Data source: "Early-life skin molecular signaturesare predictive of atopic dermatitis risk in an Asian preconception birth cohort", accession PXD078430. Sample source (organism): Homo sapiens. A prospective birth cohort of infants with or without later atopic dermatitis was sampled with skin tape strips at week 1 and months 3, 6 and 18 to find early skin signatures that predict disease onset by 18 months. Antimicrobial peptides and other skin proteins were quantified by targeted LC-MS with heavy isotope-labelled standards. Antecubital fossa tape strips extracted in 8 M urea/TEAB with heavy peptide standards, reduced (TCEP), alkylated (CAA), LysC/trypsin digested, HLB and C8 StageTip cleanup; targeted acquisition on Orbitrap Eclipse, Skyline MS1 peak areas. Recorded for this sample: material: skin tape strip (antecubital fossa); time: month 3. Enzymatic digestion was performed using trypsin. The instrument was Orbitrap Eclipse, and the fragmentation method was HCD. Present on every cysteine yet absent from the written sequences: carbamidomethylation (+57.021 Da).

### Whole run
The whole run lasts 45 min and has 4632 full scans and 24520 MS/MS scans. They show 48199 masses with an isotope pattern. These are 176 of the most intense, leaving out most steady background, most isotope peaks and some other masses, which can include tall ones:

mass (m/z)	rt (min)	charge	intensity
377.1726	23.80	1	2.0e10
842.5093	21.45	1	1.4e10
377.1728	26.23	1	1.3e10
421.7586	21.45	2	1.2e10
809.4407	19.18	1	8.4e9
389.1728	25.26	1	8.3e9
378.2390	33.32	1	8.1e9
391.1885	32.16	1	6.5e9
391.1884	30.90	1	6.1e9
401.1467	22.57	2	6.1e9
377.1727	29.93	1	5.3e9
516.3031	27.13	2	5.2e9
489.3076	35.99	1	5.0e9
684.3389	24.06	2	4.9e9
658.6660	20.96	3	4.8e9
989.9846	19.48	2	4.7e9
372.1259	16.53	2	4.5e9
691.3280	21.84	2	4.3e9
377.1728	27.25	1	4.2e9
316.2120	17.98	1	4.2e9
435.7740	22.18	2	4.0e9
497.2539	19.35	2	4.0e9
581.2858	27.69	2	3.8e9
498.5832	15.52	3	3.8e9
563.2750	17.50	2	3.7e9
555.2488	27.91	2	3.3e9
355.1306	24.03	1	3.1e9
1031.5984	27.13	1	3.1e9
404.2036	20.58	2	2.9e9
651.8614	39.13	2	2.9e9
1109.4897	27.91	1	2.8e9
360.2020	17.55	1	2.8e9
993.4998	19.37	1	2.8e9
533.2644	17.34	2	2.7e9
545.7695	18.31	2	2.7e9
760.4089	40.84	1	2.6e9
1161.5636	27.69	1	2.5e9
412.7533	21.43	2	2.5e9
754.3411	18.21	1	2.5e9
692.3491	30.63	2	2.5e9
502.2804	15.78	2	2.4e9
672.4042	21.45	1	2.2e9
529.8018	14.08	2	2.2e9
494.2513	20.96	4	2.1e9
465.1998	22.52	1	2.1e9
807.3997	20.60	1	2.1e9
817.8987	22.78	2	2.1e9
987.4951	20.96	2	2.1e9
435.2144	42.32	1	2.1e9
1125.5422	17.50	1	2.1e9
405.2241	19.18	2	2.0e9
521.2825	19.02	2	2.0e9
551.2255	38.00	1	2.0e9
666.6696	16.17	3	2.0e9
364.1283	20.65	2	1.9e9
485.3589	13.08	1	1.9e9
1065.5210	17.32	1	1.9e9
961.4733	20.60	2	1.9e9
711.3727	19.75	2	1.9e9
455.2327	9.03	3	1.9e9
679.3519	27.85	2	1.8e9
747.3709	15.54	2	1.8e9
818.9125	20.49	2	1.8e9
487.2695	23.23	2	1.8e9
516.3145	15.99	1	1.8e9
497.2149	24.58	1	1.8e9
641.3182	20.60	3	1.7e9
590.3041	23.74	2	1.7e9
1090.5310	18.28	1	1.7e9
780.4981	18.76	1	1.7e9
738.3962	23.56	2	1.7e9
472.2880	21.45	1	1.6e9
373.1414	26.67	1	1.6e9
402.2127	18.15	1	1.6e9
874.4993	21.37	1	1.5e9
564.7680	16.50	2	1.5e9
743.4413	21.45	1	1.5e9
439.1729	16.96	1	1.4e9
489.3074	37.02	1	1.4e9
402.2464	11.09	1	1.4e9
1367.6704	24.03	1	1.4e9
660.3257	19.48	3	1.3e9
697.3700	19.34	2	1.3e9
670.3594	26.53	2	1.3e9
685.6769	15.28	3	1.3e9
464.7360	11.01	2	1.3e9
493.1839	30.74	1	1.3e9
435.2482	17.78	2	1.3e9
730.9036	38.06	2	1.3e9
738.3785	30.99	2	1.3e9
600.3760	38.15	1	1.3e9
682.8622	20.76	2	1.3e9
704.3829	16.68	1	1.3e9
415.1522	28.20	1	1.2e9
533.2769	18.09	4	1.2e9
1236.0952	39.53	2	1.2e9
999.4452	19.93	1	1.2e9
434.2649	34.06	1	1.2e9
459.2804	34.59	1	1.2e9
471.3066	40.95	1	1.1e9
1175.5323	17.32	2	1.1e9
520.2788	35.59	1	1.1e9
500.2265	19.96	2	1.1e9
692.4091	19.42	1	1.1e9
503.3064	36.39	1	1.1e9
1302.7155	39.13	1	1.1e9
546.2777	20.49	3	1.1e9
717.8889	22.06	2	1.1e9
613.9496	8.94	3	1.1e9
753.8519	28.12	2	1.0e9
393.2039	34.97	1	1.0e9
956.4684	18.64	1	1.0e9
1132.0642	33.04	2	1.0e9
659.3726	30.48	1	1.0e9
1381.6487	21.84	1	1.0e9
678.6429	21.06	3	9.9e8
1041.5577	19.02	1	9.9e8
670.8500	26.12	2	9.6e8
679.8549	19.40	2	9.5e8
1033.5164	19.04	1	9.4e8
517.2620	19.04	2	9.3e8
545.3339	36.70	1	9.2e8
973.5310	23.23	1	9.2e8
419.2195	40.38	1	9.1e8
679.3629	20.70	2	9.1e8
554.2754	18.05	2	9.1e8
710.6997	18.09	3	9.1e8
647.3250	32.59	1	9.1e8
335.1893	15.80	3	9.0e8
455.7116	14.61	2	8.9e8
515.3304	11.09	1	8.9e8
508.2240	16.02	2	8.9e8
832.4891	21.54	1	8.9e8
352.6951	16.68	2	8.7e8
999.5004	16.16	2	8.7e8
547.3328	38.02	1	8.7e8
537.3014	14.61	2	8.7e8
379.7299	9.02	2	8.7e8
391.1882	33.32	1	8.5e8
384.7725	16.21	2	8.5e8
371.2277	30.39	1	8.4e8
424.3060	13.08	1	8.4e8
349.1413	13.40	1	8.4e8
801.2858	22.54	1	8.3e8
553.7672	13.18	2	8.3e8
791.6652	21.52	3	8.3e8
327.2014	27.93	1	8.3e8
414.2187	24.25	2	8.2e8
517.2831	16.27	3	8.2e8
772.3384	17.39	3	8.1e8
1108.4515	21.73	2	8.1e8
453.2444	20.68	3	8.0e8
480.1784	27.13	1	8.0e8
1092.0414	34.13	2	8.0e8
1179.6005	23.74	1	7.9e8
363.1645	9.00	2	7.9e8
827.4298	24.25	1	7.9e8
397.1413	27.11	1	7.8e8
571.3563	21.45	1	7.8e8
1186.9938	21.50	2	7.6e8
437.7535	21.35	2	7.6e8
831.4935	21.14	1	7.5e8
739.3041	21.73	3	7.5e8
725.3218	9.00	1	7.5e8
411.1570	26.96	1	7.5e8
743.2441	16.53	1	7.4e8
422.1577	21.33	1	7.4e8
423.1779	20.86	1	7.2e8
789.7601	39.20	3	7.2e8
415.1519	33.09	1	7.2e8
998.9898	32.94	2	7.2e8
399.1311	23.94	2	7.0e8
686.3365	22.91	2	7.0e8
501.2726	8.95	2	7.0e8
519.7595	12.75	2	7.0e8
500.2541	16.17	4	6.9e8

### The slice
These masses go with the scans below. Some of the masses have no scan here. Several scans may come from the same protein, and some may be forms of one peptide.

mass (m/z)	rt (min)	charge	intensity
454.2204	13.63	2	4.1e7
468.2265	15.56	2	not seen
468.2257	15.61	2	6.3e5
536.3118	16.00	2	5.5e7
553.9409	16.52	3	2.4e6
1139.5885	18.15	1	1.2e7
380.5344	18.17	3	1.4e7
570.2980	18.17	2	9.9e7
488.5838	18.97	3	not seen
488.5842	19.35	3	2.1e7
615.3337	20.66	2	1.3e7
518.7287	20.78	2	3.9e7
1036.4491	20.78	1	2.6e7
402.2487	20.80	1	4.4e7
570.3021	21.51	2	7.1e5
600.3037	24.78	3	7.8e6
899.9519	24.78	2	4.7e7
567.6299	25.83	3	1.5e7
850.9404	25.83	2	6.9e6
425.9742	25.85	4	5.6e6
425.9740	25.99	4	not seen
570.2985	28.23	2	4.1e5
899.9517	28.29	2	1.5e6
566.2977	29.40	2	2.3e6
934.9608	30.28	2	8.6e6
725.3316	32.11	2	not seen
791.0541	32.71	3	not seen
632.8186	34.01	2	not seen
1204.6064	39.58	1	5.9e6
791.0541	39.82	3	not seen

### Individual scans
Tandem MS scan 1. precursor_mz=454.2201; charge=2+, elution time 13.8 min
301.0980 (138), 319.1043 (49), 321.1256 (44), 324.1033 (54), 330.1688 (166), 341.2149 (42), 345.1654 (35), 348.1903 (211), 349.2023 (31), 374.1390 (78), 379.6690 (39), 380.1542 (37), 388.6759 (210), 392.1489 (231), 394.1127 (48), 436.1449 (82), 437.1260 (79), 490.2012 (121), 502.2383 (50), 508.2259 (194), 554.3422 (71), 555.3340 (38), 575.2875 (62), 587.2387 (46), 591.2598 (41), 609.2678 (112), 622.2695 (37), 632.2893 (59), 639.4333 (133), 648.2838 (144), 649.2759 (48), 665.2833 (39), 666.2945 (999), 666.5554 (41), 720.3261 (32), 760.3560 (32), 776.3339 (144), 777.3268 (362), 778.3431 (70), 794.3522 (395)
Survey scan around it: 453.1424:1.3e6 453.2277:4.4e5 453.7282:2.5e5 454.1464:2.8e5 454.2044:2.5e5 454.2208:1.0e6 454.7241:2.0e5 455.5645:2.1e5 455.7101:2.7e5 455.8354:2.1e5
Match: IQGTCYR[Label:13C(6)15N(4)]
Est. probability: 99%
Source protein: Beta-defensin 1 (DEFB1, P60022)
Assigned peaks: 348.19 y2 | 508.23 y3 | 609.27 y4 | 666.29 y5 | 794.35 y6 | 591.26 y4-H2O | 648.28 y5-H2O | 649.28 y5-NH3 | 776.33 y6-H2O | 777.33 y6-NH3 | 388.68 y6-H2O^2 | 324.10 int(CY)

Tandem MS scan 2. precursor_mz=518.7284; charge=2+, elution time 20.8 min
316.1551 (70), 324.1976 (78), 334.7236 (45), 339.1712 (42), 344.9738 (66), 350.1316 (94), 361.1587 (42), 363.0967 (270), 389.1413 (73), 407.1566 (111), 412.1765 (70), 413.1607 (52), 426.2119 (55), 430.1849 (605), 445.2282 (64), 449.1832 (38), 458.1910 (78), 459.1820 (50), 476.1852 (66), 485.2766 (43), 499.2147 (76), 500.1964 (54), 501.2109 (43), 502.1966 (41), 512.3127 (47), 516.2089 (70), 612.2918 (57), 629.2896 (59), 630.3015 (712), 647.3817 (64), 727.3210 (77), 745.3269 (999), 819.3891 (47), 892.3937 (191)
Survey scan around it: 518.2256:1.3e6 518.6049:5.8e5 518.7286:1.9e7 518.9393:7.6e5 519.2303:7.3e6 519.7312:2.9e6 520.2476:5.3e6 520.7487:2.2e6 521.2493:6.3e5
Match: GSFDISCDK[Label:13C(6)15N(2)]
Est. probability: 99%
Source protein: Cathelicidin antimicrobial peptide (CAMP, P49913)
Assigned peaks: 430.18 y3 | 630.30 y5 | 745.33 y6 | 892.39 y7 | 407.16 b4 | 412.18 y3-H2O | 413.16 y3-NH3 | 612.29 y5-H2O | 727.32 y6-H2O | 389.14 b4-H2O | 363.10 int(SCD)

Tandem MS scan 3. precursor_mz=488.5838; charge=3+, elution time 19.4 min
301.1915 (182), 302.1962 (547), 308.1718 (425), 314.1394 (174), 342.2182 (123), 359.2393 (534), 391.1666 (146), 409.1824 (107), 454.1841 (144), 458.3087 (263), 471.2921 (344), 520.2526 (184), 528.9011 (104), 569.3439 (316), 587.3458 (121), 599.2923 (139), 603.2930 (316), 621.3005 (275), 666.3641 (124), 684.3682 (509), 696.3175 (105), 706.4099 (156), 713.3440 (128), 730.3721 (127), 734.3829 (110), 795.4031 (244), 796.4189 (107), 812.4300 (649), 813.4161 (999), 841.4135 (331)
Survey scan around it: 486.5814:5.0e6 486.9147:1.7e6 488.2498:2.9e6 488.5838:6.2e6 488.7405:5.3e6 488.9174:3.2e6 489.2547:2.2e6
Match: LGHPDTLNQGEFK[Label:13C(6)15N(2)]
Est. probability: 90%
Source protein: Protein S100-A9 (S100A9, P06702)
Assigned peaks: 302.20 y2 | 308.17 b3 | 520.25 b5 | 621.30 b6 | 734.38 b7 | 599.29 y5-NH3 | 603.29 b6-H2O

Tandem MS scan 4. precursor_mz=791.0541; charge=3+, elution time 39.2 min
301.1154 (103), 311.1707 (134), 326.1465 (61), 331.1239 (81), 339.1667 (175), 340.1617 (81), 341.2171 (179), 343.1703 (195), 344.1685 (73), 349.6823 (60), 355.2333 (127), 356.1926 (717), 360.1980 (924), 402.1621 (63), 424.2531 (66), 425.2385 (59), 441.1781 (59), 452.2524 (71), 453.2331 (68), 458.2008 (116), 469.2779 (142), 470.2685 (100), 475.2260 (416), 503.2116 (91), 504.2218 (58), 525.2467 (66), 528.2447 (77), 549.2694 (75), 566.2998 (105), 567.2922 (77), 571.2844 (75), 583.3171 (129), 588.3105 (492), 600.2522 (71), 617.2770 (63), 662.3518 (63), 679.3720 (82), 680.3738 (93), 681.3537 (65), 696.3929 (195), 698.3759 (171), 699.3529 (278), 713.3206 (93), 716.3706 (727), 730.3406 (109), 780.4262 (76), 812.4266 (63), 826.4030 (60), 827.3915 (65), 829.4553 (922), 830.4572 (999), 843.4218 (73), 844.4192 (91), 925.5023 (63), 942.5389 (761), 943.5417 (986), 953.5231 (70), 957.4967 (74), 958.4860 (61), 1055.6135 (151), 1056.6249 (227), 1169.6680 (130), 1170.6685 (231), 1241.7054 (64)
Match: LMAAHITM[Oxidation]K[Label:13C(6)15N(2)]TNPFVWSSCSR[Label:13C(6)15N(4)]
Est. probability: 20%
Other possibilities: LM[Oxidation]AAHITMK[Label:13C(6)15N(2)]TNPFVWSSCSR[Label:13C(6)15N(4)] (5%)
Localization is not certain.
Source protein: A disintegrin and metalloproteinase with thrombospondin motifs 10 (ADAMTS10, Q9H324), if the peptide is right
Assigned peaks (top candidate): no ion series assigned

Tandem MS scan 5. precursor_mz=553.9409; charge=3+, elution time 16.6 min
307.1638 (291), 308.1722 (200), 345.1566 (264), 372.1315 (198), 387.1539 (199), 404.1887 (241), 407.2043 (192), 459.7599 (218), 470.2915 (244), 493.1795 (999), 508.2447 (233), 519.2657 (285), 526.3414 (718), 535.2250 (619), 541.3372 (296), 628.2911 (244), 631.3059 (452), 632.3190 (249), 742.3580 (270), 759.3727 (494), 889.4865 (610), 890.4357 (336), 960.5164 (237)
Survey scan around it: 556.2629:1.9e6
Match: SCHLAMAPNHAVVSR[Label:13C(6)15N(4)]
Est. probability: 75%
Source protein: Lactotransferrin (LTF, P02788), if the peptide is right
Assigned peaks: 470.29 y4 | 541.34 y5 | 889.49 y8 | 960.52 y9

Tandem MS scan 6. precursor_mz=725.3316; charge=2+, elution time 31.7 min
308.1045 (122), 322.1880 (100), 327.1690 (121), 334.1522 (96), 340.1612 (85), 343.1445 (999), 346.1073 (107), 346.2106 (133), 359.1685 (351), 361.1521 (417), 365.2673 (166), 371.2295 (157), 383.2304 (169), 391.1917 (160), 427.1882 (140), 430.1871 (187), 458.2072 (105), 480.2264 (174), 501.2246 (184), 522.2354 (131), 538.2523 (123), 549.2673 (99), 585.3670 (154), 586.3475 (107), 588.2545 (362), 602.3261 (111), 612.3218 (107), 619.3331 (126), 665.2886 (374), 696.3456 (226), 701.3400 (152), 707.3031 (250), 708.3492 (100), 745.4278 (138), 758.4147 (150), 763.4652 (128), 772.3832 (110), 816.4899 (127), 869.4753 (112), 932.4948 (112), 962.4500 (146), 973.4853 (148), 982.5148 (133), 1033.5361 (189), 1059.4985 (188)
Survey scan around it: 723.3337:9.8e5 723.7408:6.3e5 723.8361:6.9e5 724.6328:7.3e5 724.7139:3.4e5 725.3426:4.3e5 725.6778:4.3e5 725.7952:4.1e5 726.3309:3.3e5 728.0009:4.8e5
Match: ENFPNFLSACDK[Label:13C(6)15N(2)]
Est. probability: 99%
Source protein: Protein S100-A7 (S100A7, P31151) (or a close relative)
Assigned peaks: 430.19 y3 | 501.22 y4 | 588.25 y5 | 701.34 y6 | 962.45 y8 | 1059.50 y9

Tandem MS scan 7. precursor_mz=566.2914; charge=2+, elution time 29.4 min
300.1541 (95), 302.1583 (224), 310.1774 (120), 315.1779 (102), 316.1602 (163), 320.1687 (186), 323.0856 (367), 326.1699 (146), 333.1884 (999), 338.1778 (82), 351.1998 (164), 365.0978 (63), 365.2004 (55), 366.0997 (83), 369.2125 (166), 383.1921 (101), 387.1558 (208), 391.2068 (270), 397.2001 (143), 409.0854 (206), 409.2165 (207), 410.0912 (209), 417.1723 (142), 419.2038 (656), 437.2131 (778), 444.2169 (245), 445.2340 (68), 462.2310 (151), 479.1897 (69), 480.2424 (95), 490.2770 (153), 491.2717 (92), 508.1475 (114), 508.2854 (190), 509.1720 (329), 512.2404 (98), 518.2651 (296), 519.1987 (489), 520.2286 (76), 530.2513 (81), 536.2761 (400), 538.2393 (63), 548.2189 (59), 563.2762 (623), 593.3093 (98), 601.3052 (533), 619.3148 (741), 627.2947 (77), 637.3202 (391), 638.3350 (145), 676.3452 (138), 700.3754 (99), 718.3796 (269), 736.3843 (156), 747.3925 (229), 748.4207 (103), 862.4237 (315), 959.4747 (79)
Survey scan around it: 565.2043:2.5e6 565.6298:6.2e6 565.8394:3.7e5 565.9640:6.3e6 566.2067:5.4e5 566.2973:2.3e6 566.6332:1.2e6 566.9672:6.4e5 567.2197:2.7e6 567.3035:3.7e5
Match: not identified

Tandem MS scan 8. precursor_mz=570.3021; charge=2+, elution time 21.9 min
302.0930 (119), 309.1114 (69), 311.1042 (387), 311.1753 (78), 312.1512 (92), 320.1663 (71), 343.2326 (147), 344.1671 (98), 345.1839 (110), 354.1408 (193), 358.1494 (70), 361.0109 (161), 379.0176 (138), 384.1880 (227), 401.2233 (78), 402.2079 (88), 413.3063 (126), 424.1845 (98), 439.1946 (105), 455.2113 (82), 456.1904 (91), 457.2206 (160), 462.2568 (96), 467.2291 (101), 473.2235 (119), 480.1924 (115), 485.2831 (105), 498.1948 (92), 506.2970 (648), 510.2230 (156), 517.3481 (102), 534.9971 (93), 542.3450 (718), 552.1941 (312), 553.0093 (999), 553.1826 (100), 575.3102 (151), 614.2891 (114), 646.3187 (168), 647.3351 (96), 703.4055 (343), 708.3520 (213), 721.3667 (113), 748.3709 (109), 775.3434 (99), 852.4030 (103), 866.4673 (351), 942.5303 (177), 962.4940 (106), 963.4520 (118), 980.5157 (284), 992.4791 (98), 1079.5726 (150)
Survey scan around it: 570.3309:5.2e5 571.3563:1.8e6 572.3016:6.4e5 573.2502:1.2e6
Match: unassigned

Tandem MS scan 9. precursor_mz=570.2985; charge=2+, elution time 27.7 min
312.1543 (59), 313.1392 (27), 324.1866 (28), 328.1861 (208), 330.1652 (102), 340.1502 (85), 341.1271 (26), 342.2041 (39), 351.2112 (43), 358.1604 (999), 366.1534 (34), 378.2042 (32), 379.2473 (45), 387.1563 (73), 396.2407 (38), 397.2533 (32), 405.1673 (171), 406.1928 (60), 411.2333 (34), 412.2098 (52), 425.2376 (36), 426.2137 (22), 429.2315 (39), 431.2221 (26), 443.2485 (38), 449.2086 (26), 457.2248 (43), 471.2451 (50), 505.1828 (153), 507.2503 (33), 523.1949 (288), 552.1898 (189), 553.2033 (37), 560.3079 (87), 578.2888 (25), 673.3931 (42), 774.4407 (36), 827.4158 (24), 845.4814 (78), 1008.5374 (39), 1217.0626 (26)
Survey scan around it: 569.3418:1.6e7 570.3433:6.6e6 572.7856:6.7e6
Match: MYATIYELK[Label:13C(6)15N(2)]
Est. probability: 90%
Source protein: Neutrophil gelatinase-associated lipocalin (LCN2, P80188)
Assigned peaks: 397.25 y3 | 560.31 y4 | 673.39 y5 | 774.44 y6 | 845.48 y7 | 1008.54 y8 | 366.15 b3 | 379.25 y3-H2O

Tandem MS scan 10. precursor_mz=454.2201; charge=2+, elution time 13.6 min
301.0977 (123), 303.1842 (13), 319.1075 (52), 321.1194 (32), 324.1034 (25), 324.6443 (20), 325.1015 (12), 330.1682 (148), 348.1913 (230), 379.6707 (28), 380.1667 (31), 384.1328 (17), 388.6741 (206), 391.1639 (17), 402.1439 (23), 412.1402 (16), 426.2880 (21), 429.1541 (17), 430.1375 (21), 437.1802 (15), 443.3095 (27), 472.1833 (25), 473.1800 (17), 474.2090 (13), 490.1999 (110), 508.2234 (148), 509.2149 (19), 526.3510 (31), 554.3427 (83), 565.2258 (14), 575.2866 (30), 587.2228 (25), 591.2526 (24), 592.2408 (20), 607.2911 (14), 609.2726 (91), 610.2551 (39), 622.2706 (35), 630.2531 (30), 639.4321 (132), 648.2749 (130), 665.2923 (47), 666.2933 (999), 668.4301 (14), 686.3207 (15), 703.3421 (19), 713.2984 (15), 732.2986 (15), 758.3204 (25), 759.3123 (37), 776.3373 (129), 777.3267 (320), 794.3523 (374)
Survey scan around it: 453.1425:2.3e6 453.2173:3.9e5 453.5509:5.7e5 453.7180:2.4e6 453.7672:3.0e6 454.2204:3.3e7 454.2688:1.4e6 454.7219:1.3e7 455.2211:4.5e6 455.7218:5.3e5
Match: LCYTAGGR[Label:13C(6)15N(4)]
Est. probability: 65%
Source protein: Plexin-B3 (PLXNB3, Q9ULL4), if the peptide is right
Assigned peaks: 794.35 y7 | 437.18 b3 | 609.27 b5 | 666.29 b6 | 776.34 y7-H2O | 777.33 y7-NH3 | 388.67 y7-H2O^2 | 591.25 b5-H2O | 648.27 b6-H2O | 324.10 int(CY)

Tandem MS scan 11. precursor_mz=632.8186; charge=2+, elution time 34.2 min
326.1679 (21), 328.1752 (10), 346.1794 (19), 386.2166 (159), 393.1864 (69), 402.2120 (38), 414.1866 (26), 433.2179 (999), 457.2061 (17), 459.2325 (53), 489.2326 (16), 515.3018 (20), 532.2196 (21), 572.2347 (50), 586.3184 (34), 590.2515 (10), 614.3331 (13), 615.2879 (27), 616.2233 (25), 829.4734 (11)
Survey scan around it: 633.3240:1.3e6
Match: GTNYLADVFEK[Label:13C(6)15N(2)]
Est. probability: 35%
Source protein: Protein S100-A7 (S100A7, P31151), if the peptide is right
Assigned peaks: no ion series assigned

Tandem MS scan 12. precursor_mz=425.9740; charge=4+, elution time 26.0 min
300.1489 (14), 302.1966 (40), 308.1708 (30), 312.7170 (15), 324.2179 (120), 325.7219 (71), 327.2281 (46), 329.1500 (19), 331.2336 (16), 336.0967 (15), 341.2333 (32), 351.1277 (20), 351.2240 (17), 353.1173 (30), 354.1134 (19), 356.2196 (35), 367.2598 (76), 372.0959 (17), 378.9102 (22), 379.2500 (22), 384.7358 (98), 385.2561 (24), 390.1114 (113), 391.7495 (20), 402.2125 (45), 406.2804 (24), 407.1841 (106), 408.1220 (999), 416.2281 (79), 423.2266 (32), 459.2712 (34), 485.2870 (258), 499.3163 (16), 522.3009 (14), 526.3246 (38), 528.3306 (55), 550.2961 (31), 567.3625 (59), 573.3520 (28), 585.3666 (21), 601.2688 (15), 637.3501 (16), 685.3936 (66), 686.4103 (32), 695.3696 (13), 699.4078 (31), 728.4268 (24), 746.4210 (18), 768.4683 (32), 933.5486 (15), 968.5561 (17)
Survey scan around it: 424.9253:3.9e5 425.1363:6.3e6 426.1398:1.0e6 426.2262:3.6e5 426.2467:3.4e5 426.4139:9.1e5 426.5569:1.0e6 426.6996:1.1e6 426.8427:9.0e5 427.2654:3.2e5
Match: no reliable match

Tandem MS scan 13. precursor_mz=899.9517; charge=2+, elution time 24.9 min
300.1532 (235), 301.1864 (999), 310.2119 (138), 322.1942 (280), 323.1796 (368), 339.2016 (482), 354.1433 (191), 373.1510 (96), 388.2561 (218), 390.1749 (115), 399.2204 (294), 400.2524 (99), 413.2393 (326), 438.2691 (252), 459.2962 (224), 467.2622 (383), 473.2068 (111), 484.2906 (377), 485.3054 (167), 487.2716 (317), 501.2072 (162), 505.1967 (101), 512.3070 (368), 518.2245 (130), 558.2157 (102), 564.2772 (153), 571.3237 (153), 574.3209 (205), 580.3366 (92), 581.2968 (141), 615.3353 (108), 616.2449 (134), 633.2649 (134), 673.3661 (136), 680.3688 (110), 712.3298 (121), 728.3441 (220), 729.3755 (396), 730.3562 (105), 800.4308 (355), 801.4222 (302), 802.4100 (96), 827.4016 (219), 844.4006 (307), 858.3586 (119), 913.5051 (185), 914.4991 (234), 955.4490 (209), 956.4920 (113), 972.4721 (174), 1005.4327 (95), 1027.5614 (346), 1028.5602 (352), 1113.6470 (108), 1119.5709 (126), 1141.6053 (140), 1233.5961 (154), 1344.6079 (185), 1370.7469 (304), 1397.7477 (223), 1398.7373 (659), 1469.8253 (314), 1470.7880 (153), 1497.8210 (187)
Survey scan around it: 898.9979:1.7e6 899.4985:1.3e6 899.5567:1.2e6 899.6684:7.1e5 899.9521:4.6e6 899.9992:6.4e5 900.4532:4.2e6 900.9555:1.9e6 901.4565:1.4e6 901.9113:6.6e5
Match: VPLQQNFQDNQFQGK[Label:13C(6)15N(2)]
Est. probability: 99%
Source protein: Neutrophil gelatinase-associated lipocalin (LCN2, P80188)
Assigned peaks: 487.27 y4 | 615.34 y5 | 729.38 y6 | 844.40 y7 | 972.47 y8 | 1233.60 y10 | 310.21 b3 | 438.27 b4 | 680.37 b6 | 322.19 y3-H2O | 323.18 y3-NH3 | 955.45 y8-NH3 | 1344.61 y11-NH3

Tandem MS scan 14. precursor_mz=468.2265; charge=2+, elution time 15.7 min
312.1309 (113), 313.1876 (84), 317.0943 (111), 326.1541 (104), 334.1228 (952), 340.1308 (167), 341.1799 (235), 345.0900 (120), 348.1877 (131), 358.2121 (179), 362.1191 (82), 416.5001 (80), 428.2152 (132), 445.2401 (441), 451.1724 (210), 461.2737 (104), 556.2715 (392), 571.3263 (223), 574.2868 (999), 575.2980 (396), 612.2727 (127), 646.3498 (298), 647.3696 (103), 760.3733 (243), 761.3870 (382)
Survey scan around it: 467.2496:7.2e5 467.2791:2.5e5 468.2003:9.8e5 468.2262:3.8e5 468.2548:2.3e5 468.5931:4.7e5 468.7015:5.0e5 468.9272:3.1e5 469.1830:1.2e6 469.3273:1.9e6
Match: SSDANLYR[Label:13C(6)15N(4)]
Est. probability: 80%
Source protein: Cathelicidin antimicrobial peptide (CAMP, P49913), if the peptide is right
Assigned peaks: 348.19 y2 | 461.27 y3 | 646.35 y5 | 761.39 y6

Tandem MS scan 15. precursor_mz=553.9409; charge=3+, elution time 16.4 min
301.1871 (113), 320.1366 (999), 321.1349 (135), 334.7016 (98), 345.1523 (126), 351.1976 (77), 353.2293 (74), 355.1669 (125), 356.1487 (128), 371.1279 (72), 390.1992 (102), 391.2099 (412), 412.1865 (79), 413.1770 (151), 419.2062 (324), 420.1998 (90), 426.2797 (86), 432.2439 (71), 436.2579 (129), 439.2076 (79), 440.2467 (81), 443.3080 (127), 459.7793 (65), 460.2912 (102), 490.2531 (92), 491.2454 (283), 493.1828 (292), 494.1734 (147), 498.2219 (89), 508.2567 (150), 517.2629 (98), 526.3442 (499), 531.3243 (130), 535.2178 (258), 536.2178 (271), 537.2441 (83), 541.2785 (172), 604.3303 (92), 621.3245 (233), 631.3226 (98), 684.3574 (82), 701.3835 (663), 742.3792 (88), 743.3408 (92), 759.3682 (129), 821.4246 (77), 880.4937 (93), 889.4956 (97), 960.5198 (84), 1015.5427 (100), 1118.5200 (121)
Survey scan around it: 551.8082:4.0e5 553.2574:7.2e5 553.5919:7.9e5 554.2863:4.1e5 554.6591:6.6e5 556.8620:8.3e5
Match: SCHLAMAPNHAVVSR[Label:13C(6)15N(4)]
Est. probability: 40%
Source protein: Lactotransferrin (LTF, P02788), if the peptide is right
Assigned peaks: 889.50 y8 | 960.52 y9 | 498.22 b4

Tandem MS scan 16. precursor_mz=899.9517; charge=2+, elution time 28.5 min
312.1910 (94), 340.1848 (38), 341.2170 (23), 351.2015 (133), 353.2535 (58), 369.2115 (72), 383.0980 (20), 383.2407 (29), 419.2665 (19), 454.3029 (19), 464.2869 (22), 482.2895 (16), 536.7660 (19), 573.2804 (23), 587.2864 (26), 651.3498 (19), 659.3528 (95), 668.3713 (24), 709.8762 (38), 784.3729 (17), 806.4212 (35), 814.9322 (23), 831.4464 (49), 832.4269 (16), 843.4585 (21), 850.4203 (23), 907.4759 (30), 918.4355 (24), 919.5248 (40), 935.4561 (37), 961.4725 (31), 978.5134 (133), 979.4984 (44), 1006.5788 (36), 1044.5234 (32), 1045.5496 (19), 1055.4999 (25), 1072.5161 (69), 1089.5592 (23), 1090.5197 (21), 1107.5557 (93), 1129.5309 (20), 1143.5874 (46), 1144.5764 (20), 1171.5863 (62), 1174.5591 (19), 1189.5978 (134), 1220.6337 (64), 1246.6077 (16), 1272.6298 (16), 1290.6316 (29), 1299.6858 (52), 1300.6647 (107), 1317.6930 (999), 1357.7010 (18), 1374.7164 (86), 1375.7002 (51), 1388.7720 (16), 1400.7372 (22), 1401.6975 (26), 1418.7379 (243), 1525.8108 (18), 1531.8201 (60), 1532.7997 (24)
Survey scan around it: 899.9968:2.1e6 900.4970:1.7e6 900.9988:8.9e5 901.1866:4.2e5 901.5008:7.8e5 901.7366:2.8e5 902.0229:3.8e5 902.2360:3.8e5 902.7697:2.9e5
Match: EHNPVR[Label:13C(6)15N(4)]GPDGK[Label:13C(6)15N(2)]MHGNK[Label:13C(6)15N(2)]
Est. probability: 30%
Source protein: Serine protease inhibitor Kazal-type 5 (SPINK5, Q9NQ38), if the peptide is right
Assigned peaks: 1418.74 y13 | 709.88 y13^2 | 1532.80 y14 | 1400.74 y13-H2O

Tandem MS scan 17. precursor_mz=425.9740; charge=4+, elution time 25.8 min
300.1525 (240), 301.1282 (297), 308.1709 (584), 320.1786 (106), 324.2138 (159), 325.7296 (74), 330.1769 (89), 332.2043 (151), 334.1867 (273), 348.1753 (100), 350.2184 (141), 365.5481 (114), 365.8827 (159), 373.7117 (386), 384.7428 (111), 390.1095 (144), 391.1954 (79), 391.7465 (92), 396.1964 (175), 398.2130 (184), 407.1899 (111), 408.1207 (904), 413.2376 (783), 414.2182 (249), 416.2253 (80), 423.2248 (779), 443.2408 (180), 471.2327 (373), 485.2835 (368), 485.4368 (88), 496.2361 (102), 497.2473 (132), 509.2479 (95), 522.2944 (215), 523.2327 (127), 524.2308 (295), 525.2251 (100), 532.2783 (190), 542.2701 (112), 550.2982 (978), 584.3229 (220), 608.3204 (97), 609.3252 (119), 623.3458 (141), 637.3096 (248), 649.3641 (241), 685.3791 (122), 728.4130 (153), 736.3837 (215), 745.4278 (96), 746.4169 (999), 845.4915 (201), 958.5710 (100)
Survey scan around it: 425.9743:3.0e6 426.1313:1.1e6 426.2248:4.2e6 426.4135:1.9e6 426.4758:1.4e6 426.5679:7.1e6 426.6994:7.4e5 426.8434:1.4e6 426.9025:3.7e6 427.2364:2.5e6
Match: DSQQFHLVPVHLDR[Label:13C(6)15N(4)]
Est. probability: 99%
Source protein: Ribonuclease 7 (RNASE7, Q9H1E1)
Assigned peaks: 300.15 y2 | 413.24 y3 | 550.30 y4 | 649.36 y5 | 746.42 y6 | 373.71 y6^2 | 845.49 y7 | 958.57 y8 | 365.88 y9^3 | 728.41 y6-H2O | 334.19 int(PVH) | 350.22 int(HLV)

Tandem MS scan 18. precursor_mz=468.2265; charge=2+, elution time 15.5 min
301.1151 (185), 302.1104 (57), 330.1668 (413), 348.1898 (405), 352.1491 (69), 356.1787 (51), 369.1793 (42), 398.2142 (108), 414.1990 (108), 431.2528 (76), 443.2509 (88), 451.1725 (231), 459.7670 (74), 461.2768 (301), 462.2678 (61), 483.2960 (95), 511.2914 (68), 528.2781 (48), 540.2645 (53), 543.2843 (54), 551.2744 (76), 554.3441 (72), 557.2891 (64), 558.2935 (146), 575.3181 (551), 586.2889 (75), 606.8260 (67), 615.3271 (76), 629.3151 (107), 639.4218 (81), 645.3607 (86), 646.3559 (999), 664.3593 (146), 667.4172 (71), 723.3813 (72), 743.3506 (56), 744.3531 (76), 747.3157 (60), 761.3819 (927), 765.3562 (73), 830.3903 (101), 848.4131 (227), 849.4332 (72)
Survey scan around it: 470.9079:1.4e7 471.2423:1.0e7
Match: SSDANLYR[Label:13C(6)15N(4)]
Est. probability: 99%
Source protein: Cathelicidin antimicrobial peptide (CAMP, P49913)
Assigned peaks: 348.19 y2 | 461.28 y3 | 575.32 y4 | 646.36 y5 | 761.38 y6 | 848.41 y7 | 558.29 y4-NH3 | 744.35 y6-NH3 | 301.12 int(DAN) | 414.20 int(DANL)

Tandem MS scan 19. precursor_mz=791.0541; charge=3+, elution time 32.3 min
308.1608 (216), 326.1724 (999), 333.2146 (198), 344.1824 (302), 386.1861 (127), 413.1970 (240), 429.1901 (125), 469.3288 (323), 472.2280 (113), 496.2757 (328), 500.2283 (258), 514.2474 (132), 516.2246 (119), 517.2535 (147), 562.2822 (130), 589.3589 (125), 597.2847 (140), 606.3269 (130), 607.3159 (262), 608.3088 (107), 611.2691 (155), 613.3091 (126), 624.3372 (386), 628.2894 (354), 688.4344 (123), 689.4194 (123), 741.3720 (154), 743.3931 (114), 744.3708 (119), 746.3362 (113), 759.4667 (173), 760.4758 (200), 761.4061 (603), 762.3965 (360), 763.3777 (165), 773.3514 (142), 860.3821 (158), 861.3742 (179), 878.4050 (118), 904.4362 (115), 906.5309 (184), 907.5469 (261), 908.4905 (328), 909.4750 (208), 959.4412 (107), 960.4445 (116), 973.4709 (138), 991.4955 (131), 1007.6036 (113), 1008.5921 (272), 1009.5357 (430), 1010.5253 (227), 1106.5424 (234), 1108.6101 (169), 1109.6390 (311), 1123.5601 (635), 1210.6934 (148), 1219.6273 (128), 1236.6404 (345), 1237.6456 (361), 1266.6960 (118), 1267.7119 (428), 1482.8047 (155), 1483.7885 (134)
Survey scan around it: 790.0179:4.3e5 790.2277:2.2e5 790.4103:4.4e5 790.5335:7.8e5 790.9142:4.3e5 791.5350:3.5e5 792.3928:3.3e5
Match: no peptide assigned

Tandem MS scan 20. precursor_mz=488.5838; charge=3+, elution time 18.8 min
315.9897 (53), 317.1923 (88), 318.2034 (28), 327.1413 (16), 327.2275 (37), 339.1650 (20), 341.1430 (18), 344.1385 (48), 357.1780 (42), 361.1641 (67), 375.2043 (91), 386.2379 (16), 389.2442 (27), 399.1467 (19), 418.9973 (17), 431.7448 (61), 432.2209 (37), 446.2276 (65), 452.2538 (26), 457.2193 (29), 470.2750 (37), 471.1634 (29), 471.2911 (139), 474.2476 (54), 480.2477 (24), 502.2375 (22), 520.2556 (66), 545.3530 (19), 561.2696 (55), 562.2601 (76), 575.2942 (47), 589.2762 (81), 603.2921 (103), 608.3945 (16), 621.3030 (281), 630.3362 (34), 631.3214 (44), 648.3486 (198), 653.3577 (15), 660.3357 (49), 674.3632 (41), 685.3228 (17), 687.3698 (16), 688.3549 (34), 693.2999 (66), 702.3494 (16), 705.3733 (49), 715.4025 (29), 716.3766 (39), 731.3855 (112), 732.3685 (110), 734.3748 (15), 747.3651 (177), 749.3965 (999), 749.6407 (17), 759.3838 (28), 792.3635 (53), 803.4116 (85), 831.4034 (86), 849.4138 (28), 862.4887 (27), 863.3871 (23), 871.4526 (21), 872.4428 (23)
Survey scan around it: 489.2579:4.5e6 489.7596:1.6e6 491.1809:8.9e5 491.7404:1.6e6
Match: no confident match

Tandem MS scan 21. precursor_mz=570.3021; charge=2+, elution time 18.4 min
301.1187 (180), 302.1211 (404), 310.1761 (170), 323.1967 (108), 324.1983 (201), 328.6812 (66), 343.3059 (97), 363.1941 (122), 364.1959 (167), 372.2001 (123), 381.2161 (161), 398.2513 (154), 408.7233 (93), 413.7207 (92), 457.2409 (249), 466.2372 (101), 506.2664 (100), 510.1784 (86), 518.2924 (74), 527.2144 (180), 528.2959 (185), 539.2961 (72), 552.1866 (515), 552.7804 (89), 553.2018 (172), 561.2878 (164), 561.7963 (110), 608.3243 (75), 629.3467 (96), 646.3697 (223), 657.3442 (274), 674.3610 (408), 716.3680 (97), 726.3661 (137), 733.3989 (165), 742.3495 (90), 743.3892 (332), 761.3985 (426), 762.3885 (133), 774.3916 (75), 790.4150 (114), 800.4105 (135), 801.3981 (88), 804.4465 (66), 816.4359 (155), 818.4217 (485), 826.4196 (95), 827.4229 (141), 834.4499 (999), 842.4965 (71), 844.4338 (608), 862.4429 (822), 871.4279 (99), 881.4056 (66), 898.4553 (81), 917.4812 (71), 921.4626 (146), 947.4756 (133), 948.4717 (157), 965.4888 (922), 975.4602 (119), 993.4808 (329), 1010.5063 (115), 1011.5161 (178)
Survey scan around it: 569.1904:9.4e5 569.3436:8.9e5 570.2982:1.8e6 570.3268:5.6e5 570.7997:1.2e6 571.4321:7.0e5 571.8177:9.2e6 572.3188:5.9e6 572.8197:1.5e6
Match: QLRFESTMK
Est. probability: 85%
Assigned peaks: 466.24 y4 | 742.35 y6 | 898.46 y7 | 1011.52 y8 | 506.27 y8^2 | 398.25 b3 | 674.36 b5 | 761.40 b6 | 862.44 b7 | 993.48 b8 | 881.41 y7-NH3 | 528.30 b4-NH3 | 657.34 b5-NH3 | 328.68 b5-H2O^2 | 743.39 b6-H2O | 372.20 b6-H2O^2 | 844.43 b7-H2O | 975.46 b8-H2O | 646.37 a5 | 733.40 a6 | 834.45 a7 | 965.49 a8 | 561.29 parent-H2O^2

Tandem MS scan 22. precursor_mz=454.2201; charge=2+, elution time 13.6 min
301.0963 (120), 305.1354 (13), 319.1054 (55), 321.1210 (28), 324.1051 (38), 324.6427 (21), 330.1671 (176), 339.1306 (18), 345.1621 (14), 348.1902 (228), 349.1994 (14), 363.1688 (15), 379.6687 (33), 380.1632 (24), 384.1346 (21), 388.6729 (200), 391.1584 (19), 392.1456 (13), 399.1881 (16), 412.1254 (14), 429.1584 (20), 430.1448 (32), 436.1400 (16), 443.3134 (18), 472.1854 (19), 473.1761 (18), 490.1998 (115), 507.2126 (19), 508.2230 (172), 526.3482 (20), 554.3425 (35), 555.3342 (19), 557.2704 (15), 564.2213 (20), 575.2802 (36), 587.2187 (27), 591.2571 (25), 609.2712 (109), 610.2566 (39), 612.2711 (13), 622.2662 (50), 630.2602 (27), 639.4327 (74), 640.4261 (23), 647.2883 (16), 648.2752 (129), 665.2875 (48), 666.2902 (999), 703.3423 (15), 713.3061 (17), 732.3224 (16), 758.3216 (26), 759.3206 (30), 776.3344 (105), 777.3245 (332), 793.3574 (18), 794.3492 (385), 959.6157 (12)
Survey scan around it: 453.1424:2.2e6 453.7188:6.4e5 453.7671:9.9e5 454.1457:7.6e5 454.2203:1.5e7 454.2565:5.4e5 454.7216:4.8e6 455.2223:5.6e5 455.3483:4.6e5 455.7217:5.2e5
The same precursor as scan 1 and at about the same time. The peaks in common include scan 1's y2, y3, y4, y5 and y6.
Match: IQGTCYR[Label:13C(6)15N(4)]
Est. probability: 99%
Source protein: Beta-defensin 1 (DEFB1, P60022)
Assigned peaks: 348.19 y2 | 508.22 y3 | 609.27 y4 | 305.14 y4^2 | 666.29 y5 | 794.35 y6 | 591.26 y4-H2O | 648.28 y5-H2O | 324.64 y5-H2O^2 | 776.33 y6-H2O | 777.32 y6-NH3 | 388.67 y6-H2O^2 | 301.10 int(GTC-H2O) | 319.11 int(GTC)

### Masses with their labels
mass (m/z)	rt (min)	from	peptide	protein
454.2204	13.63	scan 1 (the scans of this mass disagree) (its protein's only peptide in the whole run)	IQGTCYR[Label:13C(6)15N(4)]	DEFB1 (rests on one peptide)
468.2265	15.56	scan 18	SSDANLYR[Label:13C(6)15N(4)]	CAMP
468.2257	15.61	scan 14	SSDANLYR[Label:13C(6)15N(4)] (uncertain)	CAMP, if the peptide is right
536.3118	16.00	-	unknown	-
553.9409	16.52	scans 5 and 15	SCHLAMAPNHAVVSR[Label:13C(6)15N(4)] (uncertain)	LTF, if the peptide is right
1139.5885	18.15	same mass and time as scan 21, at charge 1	QLRFESTMK	-
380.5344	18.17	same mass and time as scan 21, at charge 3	QLRFESTMK	-
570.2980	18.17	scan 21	QLRFESTMK	-
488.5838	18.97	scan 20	unknown	-
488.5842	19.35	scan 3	LGHPDTLNQGEFK[Label:13C(6)15N(2)]	S100A9
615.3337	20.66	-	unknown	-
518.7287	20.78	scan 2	GSFDISCDK[Label:13C(6)15N(2)]	CAMP
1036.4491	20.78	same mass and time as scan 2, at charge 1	GSFDISCDK[Label:13C(6)15N(2)]	CAMP
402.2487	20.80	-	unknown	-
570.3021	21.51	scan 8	unknown	-
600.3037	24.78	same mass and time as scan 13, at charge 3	VPLQQNFQDNQFQGK[Label:13C(6)15N(2)]	LCN2
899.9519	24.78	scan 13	VPLQQNFQDNQFQGK[Label:13C(6)15N(2)]	LCN2
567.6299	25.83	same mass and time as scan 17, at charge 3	DSQQFHLVPVHLDR[Label:13C(6)15N(4)]	RNASE7
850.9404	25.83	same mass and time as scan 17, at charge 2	DSQQFHLVPVHLDR[Label:13C(6)15N(4)]	RNASE7
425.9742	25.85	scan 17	DSQQFHLVPVHLDR[Label:13C(6)15N(4)]	RNASE7
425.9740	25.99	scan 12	unknown	-
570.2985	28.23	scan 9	MYATIYELK[Label:13C(6)15N(2)]	LCN2
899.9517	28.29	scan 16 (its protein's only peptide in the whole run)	EHNPVR[Label:13C(6)15N(4)]GPDGK[Label:13C(6)15N(2)]MHGNK[Label:13C(6)15N(2)] (only a guess)	SPINK5, if the peptide is right (rests on one peptide)
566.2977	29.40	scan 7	unknown	-
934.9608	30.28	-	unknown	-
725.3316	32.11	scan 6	ENFPNFLSACDK[Label:13C(6)15N(2)]	S100A7 (or a close relative)
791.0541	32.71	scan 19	unknown	-
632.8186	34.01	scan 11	GTNYLADVFEK[Label:13C(6)15N(2)] (only a guess)	S100A7, if the peptide is right
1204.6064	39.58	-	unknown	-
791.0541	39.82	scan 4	LMAAHITM[Oxidation]K[Label:13C(6)15N(2)]TNPFVWSSCSR[Label:13C(6)15N(4)] (only a guess)	ADAMTS10, if the peptide is right

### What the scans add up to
- Scans 2 and 18: 2 peptides of Cathelicidin antimicrobial peptide (CAMP, P49913). These scans cover residues 50-57 and 119-127 of its 170 residues. Scan 14 may belong here too.
- Scans 9 and 13: 2 peptides of Neutrophil gelatinase-associated lipocalin (LCN2, P80188). These scans cover residues 36-50 and 71-79 of its 198 residues.